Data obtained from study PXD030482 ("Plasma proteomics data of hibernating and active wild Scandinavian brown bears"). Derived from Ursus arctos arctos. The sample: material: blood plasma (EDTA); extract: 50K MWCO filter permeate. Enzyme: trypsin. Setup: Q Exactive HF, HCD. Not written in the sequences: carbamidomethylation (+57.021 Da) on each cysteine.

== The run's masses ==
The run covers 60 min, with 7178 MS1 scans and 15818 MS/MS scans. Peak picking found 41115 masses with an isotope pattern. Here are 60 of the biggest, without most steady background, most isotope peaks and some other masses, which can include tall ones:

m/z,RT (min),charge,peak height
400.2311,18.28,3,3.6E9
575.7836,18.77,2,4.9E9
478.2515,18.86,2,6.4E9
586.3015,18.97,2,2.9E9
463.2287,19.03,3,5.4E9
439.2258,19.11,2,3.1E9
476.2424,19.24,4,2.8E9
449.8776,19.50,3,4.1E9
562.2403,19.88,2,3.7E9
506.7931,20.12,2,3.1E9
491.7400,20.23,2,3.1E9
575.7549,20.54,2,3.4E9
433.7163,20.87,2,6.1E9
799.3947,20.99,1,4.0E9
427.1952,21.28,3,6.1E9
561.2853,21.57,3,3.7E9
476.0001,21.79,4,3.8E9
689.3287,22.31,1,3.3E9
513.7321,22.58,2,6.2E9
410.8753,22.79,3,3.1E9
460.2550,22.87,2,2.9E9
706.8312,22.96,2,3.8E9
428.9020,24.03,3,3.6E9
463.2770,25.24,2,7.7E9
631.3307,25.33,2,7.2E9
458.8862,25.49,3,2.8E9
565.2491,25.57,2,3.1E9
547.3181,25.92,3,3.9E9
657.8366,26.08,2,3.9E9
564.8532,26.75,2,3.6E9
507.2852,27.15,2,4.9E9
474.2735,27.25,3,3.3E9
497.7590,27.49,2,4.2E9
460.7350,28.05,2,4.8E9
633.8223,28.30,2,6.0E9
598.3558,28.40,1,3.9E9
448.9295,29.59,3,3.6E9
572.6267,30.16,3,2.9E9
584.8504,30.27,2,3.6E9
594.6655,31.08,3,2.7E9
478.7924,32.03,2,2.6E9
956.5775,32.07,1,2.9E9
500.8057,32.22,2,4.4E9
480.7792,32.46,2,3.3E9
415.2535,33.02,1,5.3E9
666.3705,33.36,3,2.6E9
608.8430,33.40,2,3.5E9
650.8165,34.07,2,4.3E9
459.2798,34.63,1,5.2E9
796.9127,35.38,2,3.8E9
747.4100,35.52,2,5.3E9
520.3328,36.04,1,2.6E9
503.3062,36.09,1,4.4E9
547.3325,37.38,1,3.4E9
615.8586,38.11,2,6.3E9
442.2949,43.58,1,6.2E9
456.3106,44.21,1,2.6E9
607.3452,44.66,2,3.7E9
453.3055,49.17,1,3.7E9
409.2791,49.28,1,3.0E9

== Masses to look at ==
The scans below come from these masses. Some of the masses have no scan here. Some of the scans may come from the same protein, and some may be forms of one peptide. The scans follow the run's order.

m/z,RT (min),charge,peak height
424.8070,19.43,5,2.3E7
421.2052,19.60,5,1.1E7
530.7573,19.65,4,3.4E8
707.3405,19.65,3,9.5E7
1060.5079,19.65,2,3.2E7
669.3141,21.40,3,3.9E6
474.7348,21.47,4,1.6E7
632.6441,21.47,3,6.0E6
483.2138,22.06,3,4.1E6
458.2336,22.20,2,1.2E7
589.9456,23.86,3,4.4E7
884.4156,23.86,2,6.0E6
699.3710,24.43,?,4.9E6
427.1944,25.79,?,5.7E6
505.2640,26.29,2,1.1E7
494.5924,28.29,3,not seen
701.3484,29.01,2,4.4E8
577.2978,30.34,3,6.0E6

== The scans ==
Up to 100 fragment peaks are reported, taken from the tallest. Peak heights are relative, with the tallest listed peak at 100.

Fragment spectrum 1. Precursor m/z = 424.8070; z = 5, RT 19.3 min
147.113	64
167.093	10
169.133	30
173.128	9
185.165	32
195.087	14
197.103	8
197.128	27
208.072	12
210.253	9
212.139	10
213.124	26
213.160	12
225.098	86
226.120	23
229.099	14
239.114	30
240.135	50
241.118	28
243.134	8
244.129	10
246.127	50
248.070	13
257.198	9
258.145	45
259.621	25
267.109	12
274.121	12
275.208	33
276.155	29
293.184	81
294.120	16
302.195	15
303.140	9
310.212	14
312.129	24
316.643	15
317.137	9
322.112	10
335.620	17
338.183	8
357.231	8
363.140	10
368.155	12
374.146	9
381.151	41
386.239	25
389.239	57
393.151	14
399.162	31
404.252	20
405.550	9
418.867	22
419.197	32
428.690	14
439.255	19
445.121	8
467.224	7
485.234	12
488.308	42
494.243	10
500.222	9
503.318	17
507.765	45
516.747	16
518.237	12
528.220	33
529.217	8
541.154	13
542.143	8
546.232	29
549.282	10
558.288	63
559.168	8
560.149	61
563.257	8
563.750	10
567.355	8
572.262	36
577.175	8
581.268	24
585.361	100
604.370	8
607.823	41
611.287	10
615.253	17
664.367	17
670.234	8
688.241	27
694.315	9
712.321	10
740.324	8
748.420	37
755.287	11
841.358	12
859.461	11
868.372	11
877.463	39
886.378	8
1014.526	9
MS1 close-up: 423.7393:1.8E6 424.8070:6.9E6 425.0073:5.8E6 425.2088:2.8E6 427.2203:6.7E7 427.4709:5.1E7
Best candidate: SHSSFSCLVTHEGSTVEKK [99%]
Protein: Ig-like domain-containing protein (A0A452QAK1, Ursus americanus)
Interpreted peaks: 147.11 y1 +K; 275.21 y2 +K; 404.25 y3 +E; 503.32 y4 +V; 604.37 y5 +T; 748.42 y7 +GS; 877.46 y8 +E; 1014.53 y9 +H; 507.77 y9 2+; 558.29 y10 2+ +T; 607.82 y11 2+ +V; 405.55 y11 3+; 664.37 y12 2+ +L; 225.10 b2 +SH; 312.13 b3 +S; 399.16 b4 +S; 546.23 b5 +F; 317.14 b6 2+ +S; 257.20 y2-H2O; 386.24 y3-H2O; 549.28 y10-H2O 2+; 294.12 b3-H2O; 381.15 b4-H2O; 528.22 b5-H2O; 615.25 b6-H2O; 197.10 a2; 518.24 a5; 338.18 int. VTH; 368.16 int. THE; 467.22 int. VTHE

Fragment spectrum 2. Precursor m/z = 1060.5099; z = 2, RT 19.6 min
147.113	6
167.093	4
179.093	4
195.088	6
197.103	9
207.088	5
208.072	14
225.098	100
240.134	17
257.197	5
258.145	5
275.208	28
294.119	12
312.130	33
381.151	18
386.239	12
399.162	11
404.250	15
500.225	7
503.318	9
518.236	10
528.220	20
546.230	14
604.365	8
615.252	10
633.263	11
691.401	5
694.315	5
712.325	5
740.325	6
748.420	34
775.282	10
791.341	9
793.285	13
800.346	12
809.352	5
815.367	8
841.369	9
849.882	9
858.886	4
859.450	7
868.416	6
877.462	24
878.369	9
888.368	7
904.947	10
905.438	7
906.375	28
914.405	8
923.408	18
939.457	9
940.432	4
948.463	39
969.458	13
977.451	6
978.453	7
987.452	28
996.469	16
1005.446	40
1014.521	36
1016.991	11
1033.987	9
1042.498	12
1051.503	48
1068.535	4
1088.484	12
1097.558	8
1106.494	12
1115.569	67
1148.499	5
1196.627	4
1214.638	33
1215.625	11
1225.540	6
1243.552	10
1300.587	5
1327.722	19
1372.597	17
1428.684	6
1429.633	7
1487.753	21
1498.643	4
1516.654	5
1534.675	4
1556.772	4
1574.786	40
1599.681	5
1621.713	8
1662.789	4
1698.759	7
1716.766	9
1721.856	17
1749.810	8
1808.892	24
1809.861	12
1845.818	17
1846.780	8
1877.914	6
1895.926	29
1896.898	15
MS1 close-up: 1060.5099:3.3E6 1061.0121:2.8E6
Same neutral mass as scan 1, in a different charge state and at about the same time. Shared peaks include scan 1's y1, y2, y3, y4, y5, y7, y8 and y9.
Best candidate: SHSSFSCLVTHEGSTVEKK [99%]
Protein: Ig-like domain-containing protein (A0A452QAK1, Ursus americanus)
Interpreted peaks: 147.11 y1 +K; 275.21 y2 +K; 404.25 y3 +E; 503.32 y4 +V; 604.37 y5 +T; 691.40 y6 +S; 748.42 y7 +G; 877.46 y8 +E; 1014.52 y9 +H; 1115.57 y10 +T; 1214.64 y11 +V; 1327.72 y12 +L; 1487.75 y13 +C; 1574.79 y14 +S; 1721.86 y15 +F; 1808.89 y16 +S; 904.95 y16 2+; 1895.93 y17 +S; 948.46 y17 2+; 1016.99 y18 2+ +H; 225.10 b2 +SH; 312.13 b3 +S; 399.16 b4 +S; 546.23 b5 +F; 633.26 b6 +S; 906.38 b8 +CL; 1005.45 b9 +V; 1106.49 b10 +T; 1243.55 b11 +H; 1372.60 b12 +E; 1516.65 b14 +GS; 809.35 b15 2+ +T; 1716.77 b16 +V; 858.89 b16 2+; 1845.82 b17 +E; 923.41 b17 2+; 987.45 b18 2+ +K; 257.20 y2-H2O; 386.24 y3-H2O; 859.45 y8-H2O; 1097.56 y10-H2O; 1196.63 y11-H2O; 1556.77 y14-H2O; 1877.91 y17-H2O; 939.46 y17-H2O 2+; 207.09 b2-H2O; 294.12 b3-H2O; 381.15 b4-H2O; 528.22 b5-H2O; 615.25 b6-H2O; 775.28 b7-H2O; 888.37 b8-H2O; 1088.48 b10-H2O; 1225.54 b11-H2O; 1498.64 b14-H2O; 1599.68 b15-H2O; 800.35 b15-H2O 2+; 1698.76 b16-H2O; 849.88 b16-H2O 2+; 914.41 b17-H2O 2+; 978.45 b18-H2O 2+; 197.10 a2; 518.24 a5; 977.45 a9; 1051.50 prec-H2O 2+; 240.13 int. EK-H2O; 258.15 int. EK

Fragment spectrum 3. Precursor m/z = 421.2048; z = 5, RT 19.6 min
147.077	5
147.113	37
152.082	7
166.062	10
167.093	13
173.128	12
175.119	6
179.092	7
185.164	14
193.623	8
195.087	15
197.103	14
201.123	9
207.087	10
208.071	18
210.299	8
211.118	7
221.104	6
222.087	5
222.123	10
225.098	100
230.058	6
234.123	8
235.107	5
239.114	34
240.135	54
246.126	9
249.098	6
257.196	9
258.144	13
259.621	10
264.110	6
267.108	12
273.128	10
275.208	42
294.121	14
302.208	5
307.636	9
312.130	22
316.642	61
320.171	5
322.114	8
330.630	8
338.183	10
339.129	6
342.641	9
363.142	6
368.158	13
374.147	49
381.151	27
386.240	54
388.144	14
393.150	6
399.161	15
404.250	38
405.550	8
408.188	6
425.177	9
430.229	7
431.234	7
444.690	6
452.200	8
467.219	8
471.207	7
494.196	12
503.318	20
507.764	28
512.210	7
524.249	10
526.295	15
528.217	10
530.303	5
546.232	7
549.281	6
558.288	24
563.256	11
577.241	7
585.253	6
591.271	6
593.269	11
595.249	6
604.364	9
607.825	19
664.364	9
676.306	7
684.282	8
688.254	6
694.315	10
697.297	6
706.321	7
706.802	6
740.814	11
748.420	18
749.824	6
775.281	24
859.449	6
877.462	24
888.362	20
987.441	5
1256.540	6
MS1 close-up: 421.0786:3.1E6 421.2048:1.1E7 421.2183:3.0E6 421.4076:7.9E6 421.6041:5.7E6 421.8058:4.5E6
Best candidate: not identified

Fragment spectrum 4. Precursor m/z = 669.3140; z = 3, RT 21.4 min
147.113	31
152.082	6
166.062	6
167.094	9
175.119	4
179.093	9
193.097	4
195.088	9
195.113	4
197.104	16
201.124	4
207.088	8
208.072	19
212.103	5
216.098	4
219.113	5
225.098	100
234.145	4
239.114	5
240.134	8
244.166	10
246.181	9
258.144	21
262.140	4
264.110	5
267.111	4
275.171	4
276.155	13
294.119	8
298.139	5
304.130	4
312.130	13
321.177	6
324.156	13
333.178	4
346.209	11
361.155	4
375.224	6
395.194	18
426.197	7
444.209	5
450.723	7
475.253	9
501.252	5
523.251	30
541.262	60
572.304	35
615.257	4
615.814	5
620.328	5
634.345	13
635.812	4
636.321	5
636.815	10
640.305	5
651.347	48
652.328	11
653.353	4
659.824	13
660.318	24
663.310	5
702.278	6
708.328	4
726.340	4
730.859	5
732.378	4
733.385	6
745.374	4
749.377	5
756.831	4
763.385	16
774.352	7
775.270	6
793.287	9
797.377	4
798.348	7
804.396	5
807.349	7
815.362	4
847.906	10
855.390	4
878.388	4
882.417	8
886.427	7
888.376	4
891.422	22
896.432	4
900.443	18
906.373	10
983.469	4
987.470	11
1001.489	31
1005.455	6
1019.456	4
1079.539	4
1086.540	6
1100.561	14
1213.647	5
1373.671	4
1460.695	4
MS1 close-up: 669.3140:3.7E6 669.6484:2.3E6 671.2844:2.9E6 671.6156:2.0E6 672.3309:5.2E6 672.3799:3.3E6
Relative to scan 1, the neutral mass is about 114.08 Da lighter. Shared peaks include scan 1's b2, b3 and y1. Shifted by that mass, divided by the ion's charge: scan 1's y8 to 763.39 (y7 here), y9 to 900.44 (y8 here), y9 2+ to 450.72 (y8 2+ here), y10 2+ to 501.25 (y9 2+ here).
Best candidate: SHSSFSCLVTHE(+14.02)GSTVEK [80%]
Protein: Ig-like domain-containing protein (A0A452QAK1, Ursus americanus), if the peptide is right
Interpreted peaks: 147.11 y1 +K; 276.16 y2 +E; 375.22 y3 +V; 620.33 y6 +GST; 763.39 y7 +E(+14.02); 900.44 y8 +H; 450.72 y8 2+; 1001.49 y9 +T; 501.25 y9 2+; 1100.56 y10 +V; 1213.65 y11 +L; 1373.67 y12 +C; 1460.70 y13 +S; 730.86 y13 2+; 804.40 y14 2+ +F; 847.91 y15 2+ +S; 891.42 y16 2+ +S; 640.31 y17 3+ +H; 225.10 b2 +SH; 312.13 b3 +S; 793.29 b7; 906.37 b8 +L; 1005.46 b9 +V; 258.14 y2-H2O; 745.37 y7-H2O; 983.47 y9-H2O; 207.09 b2-H2O; 294.12 b3-H2O; 615.26 b6-H2O; 888.38 b8-H2O; 756.83 b14-H2O 2+; 807.35 b15-H2O 2+; 197.10 a2; 878.39 a8; 663.31 prec-H2O 3+; 201.12 int. VT; 239.11 int. TH; 361.16 int. SCL

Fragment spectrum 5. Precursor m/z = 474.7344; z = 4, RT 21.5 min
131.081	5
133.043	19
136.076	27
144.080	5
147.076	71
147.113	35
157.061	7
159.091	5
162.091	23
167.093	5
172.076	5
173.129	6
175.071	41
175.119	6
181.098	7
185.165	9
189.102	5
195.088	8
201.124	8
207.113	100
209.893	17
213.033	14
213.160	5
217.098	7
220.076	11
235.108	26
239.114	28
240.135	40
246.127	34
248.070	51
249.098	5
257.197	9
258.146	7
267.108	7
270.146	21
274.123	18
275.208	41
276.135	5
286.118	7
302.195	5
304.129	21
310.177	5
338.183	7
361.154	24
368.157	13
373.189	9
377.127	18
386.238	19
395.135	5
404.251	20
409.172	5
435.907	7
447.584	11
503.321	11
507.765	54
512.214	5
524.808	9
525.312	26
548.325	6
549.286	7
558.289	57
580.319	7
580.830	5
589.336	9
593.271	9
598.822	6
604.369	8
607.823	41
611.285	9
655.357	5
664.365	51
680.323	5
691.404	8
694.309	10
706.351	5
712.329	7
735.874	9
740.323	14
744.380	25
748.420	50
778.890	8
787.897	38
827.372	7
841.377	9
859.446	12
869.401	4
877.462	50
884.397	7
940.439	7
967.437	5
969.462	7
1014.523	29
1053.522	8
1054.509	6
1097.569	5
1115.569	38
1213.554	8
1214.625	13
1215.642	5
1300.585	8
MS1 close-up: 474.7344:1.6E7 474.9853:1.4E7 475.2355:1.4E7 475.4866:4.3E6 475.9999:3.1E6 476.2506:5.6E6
Relative to scan 1, this peptide measures about 224.09 Da lighter. Shared peaks include that scan's y5, y7, y8, y9, y9 2+, y10 2+, y11 2+ and y12 2+. Moved by the same mass: scan 1's b4 to 175.07 (b2 here).
Best candidate: SSFSCLVTHEGSTVEKK [99%]
Protein: Ig-like domain-containing protein (A0A452QAK1, Ursus americanus)
Interpreted peaks: 147.11 y1 +K; 275.21 y2 +K; 404.25 y3 +E; 503.32 y4 +V; 604.37 y5 +T; 691.40 y6 +S; 748.42 y7 +G; 877.46 y8 +E; 1014.52 y9 +H; 507.77 y9 2+; 1115.57 y10 +T; 558.29 y10 2+; 607.82 y11 2+ +V; 664.37 y12 2+ +L; 744.38 y13 2+ +C; 787.90 y14 2+ +S; 175.07 b2 +SS; 409.17 b4 +FS; 257.20 y2-H2O; 386.24 y3-H2O; 859.45 y8-H2O; 1097.57 y10-H2O; 549.29 y10-H2O 2+; 598.82 y11-H2O 2+; 655.36 y12-H2O 2+; 735.87 y13-NH3 2+; 778.89 y14-H2O 2+; 157.06 b2-H2O; 304.13 b3-H2O; 147.08 a2; 173.13 int. VT-CO; 185.17 int. LV-CO; 201.12 int. VT; 207.11 int. SF-CO; 213.16 int. LV; 217.10 int. SF-H2O; 220.08 int. SC-CO; 235.11 int. SF; 239.11 int. TH; 240.14 int. EK-H2O; 246.13 int. CL-CO; 248.07 int. SC; 249.10 int. HE-H2O; 258.15 int. EK; 267.11 int. HE; 274.12 int. CL; 338.18 int. VTH; 361.15 int. SCL; 368.16 int. THE; 373.19 int. CLV; 133.04 immonium C(cam)

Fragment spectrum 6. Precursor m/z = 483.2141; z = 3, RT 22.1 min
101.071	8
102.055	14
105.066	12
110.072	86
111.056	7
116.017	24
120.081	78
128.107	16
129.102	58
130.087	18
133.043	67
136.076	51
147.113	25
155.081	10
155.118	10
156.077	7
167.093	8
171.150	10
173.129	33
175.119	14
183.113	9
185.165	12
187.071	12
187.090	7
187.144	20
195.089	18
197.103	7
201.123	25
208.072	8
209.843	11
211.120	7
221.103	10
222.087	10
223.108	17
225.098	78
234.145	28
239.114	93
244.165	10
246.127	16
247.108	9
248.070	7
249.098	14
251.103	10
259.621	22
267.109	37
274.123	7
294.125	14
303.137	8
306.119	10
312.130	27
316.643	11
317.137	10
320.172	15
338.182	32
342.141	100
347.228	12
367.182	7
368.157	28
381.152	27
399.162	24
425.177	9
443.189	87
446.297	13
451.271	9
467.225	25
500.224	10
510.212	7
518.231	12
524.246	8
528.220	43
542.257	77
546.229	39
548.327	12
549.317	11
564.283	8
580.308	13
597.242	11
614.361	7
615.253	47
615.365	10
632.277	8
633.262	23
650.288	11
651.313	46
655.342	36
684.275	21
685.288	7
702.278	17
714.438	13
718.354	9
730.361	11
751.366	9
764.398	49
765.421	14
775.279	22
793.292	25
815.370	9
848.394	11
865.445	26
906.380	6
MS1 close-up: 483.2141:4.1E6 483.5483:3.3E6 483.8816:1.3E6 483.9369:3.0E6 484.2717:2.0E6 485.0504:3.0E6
Relative to scan 1, this peptide measures about 672.38 Da lighter. The peaks in common include scan 1's b2, b3, b4, b5 and b6 2+. Shifted by that mass: that scan's y9 to 342.14 (y3 here).
Best candidate: SHSSFSCLVTHEG [99%]
Protein: Ig-like domain-containing protein (A0A452QAK1, Ursus americanus)
Interpreted peaks: 342.14 y3 +HEG; 443.19 y4 +T; 542.26 y5 +V; 655.34 y6 +L; 815.37 y7 +C; 225.10 b2 +SH; 312.13 b3 +S; 399.16 b4 +S; 546.23 b5 +F; 633.26 b6 +S; 317.14 b6 2+; 793.29 b7 +C; 906.38 b8 +L; 187.07 y2-H2O; 425.18 y4-H2O; 524.25 y5-H2O; 381.15 b4-H2O; 528.22 b5-H2O; 615.25 b6-H2O; 775.28 b7-H2O; 197.10 a2; 173.13 int. VT-CO; 183.11 int. VT-H2O; 201.12 int. VT; 211.12 int. TH-CO; 221.10 int. TH-H2O; 239.11 int. TH; 246.13 int. CL-CO; 248.07 int. SC; 249.10 int. HE-H2O; 267.11 int. HE; 274.12 int. CL; 320.17 int. VTH-H2O; 338.18 int. VTH; 368.16 int. THE; 467.23 int. VTHE; 102.06 immonium E; 110.07 immonium H; 120.08 immonium F; 133.04 immonium C(cam)

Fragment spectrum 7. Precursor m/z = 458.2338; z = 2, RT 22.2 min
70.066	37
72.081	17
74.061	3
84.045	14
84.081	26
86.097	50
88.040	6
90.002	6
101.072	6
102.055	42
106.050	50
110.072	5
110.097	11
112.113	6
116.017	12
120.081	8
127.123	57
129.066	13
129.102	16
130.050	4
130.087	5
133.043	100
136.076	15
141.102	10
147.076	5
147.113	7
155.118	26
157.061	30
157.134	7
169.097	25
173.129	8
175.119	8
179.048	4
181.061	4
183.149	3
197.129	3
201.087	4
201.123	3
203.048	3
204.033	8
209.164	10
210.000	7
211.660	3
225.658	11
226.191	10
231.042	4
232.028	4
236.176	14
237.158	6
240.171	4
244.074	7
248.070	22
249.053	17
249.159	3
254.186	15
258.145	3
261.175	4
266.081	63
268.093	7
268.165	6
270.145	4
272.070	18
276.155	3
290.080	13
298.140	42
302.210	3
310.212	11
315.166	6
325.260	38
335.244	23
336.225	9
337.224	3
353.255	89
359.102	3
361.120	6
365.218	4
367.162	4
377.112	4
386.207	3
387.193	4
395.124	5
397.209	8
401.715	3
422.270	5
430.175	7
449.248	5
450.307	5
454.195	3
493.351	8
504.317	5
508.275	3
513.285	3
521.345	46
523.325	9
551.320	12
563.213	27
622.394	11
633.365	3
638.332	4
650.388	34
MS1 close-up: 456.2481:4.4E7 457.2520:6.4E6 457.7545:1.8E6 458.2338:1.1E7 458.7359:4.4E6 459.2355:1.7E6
Best candidate: (+26.02)-KVVPAECS [90%]
Protein: Ig-like domain-containing protein (A0A452QAK1, Ursus americanus)
Interpreted peaks: 106.05 y1 +S; 266.08 y2 +C; 395.12 y3 +E; 563.21 y5 +PA; 155.12 b1 +(+26.02)-K; 254.19 b2 +V; 353.26 b3 +V; 450.31 b4 +P; 225.66 b4 2+; 521.35 b5 +A; 261.18 b5 2+; 650.39 b6 +E; 88.04 y1-H2O; 248.07 y2-H2O; 377.11 y3-H2O; 236.18 b2-H2O; 237.16 b2-NH3; 335.24 b3-H2O; 336.23 b3-NH3; 504.32 b5-NH3; 633.37 b6-NH3; 127.12 a1; 226.19 a2; 325.26 a3; 493.35 a5; 622.39 a6; 141.10 int. PA-CO; 169.10 int. PA; 197.13 int. VP; 201.09 int. AE; 268.17 int. VPA; 272.07 int. EC-H2O; 290.08 int. EC; 298.14 int. PAE; 361.12 int. AEC; 397.21 int. VPAE; 70.07 immonium P; 72.08 immonium V; 84.05 immonium E-H2O; 84.08 immonium K-NH3; 102.06 immonium E; 133.04 immonium C(cam)

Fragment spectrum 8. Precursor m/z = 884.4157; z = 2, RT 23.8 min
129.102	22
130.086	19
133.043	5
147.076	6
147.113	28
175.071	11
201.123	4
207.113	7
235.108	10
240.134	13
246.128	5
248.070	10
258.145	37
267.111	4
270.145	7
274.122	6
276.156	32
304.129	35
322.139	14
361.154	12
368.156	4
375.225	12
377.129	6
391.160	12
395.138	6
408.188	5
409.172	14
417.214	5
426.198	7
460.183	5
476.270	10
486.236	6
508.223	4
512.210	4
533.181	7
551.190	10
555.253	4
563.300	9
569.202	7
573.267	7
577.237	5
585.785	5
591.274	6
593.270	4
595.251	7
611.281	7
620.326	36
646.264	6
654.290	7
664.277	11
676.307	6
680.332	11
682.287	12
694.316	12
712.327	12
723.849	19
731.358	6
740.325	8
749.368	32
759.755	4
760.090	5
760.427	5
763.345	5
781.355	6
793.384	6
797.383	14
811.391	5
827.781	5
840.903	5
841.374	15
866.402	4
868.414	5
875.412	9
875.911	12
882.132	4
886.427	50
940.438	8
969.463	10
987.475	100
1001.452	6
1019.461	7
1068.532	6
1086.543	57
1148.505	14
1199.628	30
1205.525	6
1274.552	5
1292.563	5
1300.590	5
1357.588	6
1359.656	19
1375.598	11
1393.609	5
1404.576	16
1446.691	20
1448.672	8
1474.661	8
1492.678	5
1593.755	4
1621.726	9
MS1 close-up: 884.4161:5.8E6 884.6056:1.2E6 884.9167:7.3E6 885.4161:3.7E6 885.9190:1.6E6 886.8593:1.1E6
Relative to scan 5, the neutral mass is about 128.09 Da lighter. Recurring here: scan 5's b2, b4 and y1. Moved by the same mass: that scan's y3 to 276.16 (y2 here), y4 to 375.23 (y3 here), y5 to 476.27 (y4 here), y6 to 563.30 (y5 here), y7 to 620.33 (y6 here).
Best candidate: SSFSCLVTHEGSTVEK [99%]
Protein: Ig-like domain-containing protein (A0A452QAK1, Ursus americanus)
Interpreted peaks: 147.11 y1 +K; 276.16 y2 +E; 375.23 y3 +V; 476.27 y4 +T; 563.30 y5 +S; 620.33 y6 +G; 749.37 y7 +E; 886.43 y8 +H; 987.48 y9 +T; 1086.54 y10 +V; 1199.63 y11 +L; 1359.66 y12 +C; 680.33 y12 2+; 1446.69 y13 +S; 723.85 y13 2+; 1593.76 y14 +F; 797.38 y14 2+; 840.90 y15 2+ +S; 175.07 b2 +SS; 322.14 b3 +F; 409.17 b4 +S; 569.20 b5 +C; 682.29 b6 +L; 781.36 b7 +V; 1019.46 b9 +TH; 1148.51 b10 +E; 1205.53 b11 +G; 1292.56 b12 +S; 1393.61 b13 +T; 1492.68 b14 +V; 1621.73 b15 +E; 129.10 y1-H2O; 130.09 y1-NH3; 258.15 y2-H2O; 731.36 y7-H2O; 868.41 y8-H2O; 969.46 y9-H2O; 1068.53 y10-H2O; 304.13 b3-H2O; 391.16 b4-H2O; 551.19 b5-H2O; 664.28 b6-H2O; 763.35 b7-H2O; 1001.45 b9-H2O; 1274.55 b12-H2O; 1375.60 b13-H2O; 1474.66 b14-H2O; 147.08 a2; 654.29 a6; 875.41 prec-H2O 2+; 201.12 int. VT; 207.11 int. SF-CO; 235.11 int. SF; 246.13 int. CL-CO; 248.07 int. SC; 267.11 int. HE; 274.12 int. CL; 361.15 int. SCL; 368.16 int. THE; 377.13 int. FSC-H2O; 395.14 int. FSC; 508.22 int. FSCL; 133.04 immonium C(cam); 875.91 prec-H2O 2+ 13C

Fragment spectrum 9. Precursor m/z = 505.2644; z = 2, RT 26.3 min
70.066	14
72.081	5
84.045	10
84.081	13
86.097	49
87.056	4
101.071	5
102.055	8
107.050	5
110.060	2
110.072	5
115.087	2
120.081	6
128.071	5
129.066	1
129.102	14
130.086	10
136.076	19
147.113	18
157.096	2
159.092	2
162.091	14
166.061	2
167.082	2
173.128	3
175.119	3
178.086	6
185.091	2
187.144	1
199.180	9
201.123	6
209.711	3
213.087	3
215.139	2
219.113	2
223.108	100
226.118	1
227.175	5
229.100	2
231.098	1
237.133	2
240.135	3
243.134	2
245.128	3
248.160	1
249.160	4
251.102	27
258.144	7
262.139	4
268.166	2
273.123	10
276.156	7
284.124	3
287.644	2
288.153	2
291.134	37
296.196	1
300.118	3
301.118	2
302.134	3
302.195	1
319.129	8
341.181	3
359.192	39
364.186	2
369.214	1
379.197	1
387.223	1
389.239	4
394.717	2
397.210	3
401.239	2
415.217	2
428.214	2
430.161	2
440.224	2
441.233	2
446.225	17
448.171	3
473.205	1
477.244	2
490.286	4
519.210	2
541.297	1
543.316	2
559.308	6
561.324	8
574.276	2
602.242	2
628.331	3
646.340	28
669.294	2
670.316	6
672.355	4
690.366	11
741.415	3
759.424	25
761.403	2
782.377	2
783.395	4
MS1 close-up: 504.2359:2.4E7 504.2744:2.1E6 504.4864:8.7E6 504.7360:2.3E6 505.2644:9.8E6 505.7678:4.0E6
Best candidate: SYLSLSPDK [99%]
Protein: Ig-like domain-containing protein (A0A452QAK1, Ursus americanus)
Interpreted peaks: 147.11 y1 +K; 262.14 y2 +D; 359.19 y3 +P; 446.23 y4 +S; 559.31 y5 +L; 646.34 y6 +S; 759.42 y7 +L; 251.10 b2 +SY; 364.19 b3 +L; 129.10 y1-H2O; 130.09 y1-NH3; 341.18 y3-H2O; 428.21 y4-H2O; 541.30 y5-H2O; 628.33 y6-H2O; 741.42 y7-H2O; 223.11 a2; 157.10 int. SP-CO; 167.08 int. SP-H2O; 173.13 int. LS-CO; 185.09 int. SP; 201.12 int. LS; 213.09 int. PD; 288.15 int. SLS; 300.12 int. SPD; 401.24 int. LSLS; 70.07 immonium P; 84.08 immonium K-NH3; 86.10 immonium L/I; 136.08 immonium Y

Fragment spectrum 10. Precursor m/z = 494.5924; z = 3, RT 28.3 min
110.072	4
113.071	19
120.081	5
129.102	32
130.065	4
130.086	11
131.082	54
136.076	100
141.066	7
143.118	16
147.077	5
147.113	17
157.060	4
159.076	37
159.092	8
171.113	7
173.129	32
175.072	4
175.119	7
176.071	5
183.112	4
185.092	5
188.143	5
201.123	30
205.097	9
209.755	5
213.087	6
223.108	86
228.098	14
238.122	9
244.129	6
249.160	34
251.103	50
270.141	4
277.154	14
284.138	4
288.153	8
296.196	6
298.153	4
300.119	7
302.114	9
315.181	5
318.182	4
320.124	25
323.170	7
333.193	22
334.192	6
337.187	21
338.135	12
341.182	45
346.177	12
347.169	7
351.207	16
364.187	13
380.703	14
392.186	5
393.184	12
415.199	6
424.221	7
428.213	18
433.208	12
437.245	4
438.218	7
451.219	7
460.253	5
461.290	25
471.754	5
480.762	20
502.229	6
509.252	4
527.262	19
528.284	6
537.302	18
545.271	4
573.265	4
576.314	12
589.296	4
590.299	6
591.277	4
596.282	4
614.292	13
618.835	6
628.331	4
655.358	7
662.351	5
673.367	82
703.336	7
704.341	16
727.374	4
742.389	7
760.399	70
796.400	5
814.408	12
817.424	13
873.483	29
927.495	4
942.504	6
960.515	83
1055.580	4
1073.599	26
Best candidate: ASSYLSLSPDKWK [99%]
Protein: Ig-like domain-containing protein (A0A452QAK1, Ursus americanus)
Interpreted peaks: 147.11 y1 +K; 333.19 y2 +W; 461.29 y3 +K; 576.31 y4 +D; 673.37 y5 +P; 337.19 y5 2+; 760.40 y6 +S; 380.70 y6 2+; 873.48 y7 +L; 437.25 y7 2+; 960.52 y8 +S; 480.76 y8 2+; 1073.60 y9 +L; 537.30 y9 2+; 618.84 y10 2+ +Y; 662.35 y11 2+ +S; 159.08 b2 +AS; 129.10 y1-H2O; 130.09 y1-NH3; 315.18 y2-H2O; 655.36 y5-H2O; 742.39 y6-H2O; 942.50 y8-H2O; 471.75 y8-H2O 2+; 1055.58 y9-H2O; 141.07 b2-H2O; 228.10 b3-H2O; 591.28 b6-H2O; 131.08 a2; 147.08 int. SS-CO; 157.06 int. SS-H2O; 173.13 int. LS-CO; 175.07 int. SS; 183.11 int. LS-H2O; 185.09 int. SP; 201.12 int. LS; 213.09 int. PD; 223.11 int. SY-CO; 244.13 int. DK; 249.16 int. YL-CO; 251.10 int. SY; 277.15 int. YL; 288.15 int. SLS; 300.12 int. SPD; 320.12 int. SSY-H2O; 338.14 int. SSY; 341.18 int. PDK; 346.18 int. SYL-H2O; 364.19 int. SYL; 428.21 int. SPDK; 451.22 int. SSYL; 527.26 int. PDKW; 136.08 immonium Y; 159.09 immonium W

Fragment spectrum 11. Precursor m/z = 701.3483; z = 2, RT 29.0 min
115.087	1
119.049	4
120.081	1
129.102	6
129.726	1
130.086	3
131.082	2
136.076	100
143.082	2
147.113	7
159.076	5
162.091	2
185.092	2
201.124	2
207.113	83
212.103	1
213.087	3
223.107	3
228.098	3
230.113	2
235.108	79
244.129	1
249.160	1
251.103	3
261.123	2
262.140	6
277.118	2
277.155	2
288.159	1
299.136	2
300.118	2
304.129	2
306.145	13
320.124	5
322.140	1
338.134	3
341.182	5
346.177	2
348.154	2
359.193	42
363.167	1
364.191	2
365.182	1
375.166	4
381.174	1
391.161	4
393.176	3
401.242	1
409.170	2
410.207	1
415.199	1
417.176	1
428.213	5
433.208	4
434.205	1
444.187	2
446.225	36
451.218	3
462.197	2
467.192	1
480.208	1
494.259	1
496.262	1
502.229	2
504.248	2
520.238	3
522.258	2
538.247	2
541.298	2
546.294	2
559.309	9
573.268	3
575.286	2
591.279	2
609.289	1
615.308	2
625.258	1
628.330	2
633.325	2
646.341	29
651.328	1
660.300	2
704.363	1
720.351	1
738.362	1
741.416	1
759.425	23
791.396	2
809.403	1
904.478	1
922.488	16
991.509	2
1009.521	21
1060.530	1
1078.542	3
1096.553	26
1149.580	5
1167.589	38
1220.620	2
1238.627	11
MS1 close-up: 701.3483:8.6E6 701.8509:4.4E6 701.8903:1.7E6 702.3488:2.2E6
Against scan 9, the neutral mass is about 392.17 Da heavier. Recurring here: scan 9's y1, y2, y3, y4, y5, y6 and y7.
Best candidate: YAASSYLSLSPDK [99%]
Protein: Ig-like domain-containing protein (A0A452QAK1, Ursus americanus)
Interpreted peaks: 147.11 y1 +K; 262.14 y2 +D; 359.19 y3 +P; 446.23 y4 +S; 559.31 y5 +L; 646.34 y6 +S; 759.43 y7 +L; 922.49 y8 +Y; 1009.52 y9 +S; 1096.55 y10 +S; 1167.59 y11 +A; 1238.63 y12 +A; 235.11 b2 +YA; 306.15 b3 +A; 393.18 b4 +S; 480.21 b5 +S; 129.10 y1-H2O; 130.09 y1-NH3; 244.13 y2-H2O; 341.18 y3-H2O; 428.21 y4-H2O; 541.30 y5-H2O; 628.33 y6-H2O; 741.42 y7-H2O; 904.48 y8-H2O; 991.51 y9-H2O; 496.26 y9-H2O 2+; 1078.54 y10-H2O; 1149.58 y11-H2O; 1220.62 y12-H2O; 375.17 b4-H2O; 462.20 b5-H2O; 625.26 b6-H2O; 207.11 a2; 365.18 a4; 115.09 int. AA-CO; 131.08 int. AS-CO; 143.08 int. AA; 159.08 int. AS; 185.09 int. SP; 201.12 int. LS; 212.10 int. AAS-H2O; 213.09 int. PD; 223.11 int. SY-CO; 230.11 int. AAS; 249.16 int. YL-CO; 251.10 int. SY; 277.16 int. YL; 300.12 int. SPD; 320.12 int. SSY-H2O; 338.13 int. SSY; 401.24 int. LSLS; 409.17 int. ASSY; 451.22 int. SSYL; 136.08 immonium Y

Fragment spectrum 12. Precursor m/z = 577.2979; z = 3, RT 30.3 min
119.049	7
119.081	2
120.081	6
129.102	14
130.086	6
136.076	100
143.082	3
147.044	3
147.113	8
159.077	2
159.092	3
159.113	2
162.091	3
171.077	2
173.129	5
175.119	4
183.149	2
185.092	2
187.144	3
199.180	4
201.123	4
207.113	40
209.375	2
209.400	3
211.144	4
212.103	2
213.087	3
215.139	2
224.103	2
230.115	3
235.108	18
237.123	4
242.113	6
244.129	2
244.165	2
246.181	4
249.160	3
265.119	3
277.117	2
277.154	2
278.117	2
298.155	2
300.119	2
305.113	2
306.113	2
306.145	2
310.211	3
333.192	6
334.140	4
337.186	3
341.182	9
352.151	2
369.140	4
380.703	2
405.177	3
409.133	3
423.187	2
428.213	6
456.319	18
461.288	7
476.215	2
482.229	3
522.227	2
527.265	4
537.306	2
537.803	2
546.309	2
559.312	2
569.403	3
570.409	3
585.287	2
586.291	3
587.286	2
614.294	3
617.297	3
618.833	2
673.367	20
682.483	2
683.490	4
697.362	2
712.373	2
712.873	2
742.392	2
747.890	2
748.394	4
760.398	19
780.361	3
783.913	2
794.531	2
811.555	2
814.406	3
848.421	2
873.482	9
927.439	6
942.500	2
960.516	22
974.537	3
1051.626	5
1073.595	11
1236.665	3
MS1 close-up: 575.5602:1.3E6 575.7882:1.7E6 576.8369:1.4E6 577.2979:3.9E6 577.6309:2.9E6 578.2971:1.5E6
Best candidate: unknown

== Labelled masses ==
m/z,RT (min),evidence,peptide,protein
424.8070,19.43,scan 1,SHSSFSCLVTHEGSTVEKK,Ig-like domain-containing protein (A0A452QAK1)
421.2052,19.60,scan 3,unlabelled,-
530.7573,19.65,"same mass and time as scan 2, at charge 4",SHSSFSCLVTHEGSTVEKK,Ig-like domain-containing protein (A0A452QAK1)
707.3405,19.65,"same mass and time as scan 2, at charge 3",SHSSFSCLVTHEGSTVEKK,Ig-like domain-containing protein (A0A452QAK1)
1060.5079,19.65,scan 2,SHSSFSCLVTHEGSTVEKK,Ig-like domain-containing protein (A0A452QAK1)
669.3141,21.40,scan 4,SHSSFSCLVTHE(+14.02)GSTVEK (uncertain),"Ig-like domain-containing protein (A0A452QAK1), if the peptide is right"
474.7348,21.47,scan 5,SSFSCLVTHEGSTVEKK,Ig-like domain-containing protein (A0A452QAK1)
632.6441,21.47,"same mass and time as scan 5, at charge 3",SSFSCLVTHEGSTVEKK,Ig-like domain-containing protein (A0A452QAK1)
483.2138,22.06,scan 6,SHSSFSCLVTHEG,Ig-like domain-containing protein (A0A452QAK1)
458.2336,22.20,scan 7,(+26.02)-KVVPAECS,Ig-like domain-containing protein (A0A452QAK1)
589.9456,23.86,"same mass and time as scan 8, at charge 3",SSFSCLVTHEGSTVEK,Ig-like domain-containing protein (A0A452QAK1)
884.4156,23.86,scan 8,SSFSCLVTHEGSTVEK,Ig-like domain-containing protein (A0A452QAK1)
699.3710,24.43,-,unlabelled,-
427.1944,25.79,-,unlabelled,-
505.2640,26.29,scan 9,SYLSLSPDK,Ig-like domain-containing protein (A0A452QAK1)
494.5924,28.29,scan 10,ASSYLSLSPDKWK,Ig-like domain-containing protein (A0A452QAK1)
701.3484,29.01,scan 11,YAASSYLSLSPDK,Ig-like domain-containing protein (A0A452QAK1)
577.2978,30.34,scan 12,unlabelled,-

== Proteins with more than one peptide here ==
- Scans 1, 2, 5, 6, 7, 8, 9, 10 and 11: 8 peptides of Ig-like domain-containing protein (A0A452QAK1, Ursus americanus). These scans cover residues 138-178 of its 178 residues. Scan 4 may belong here too.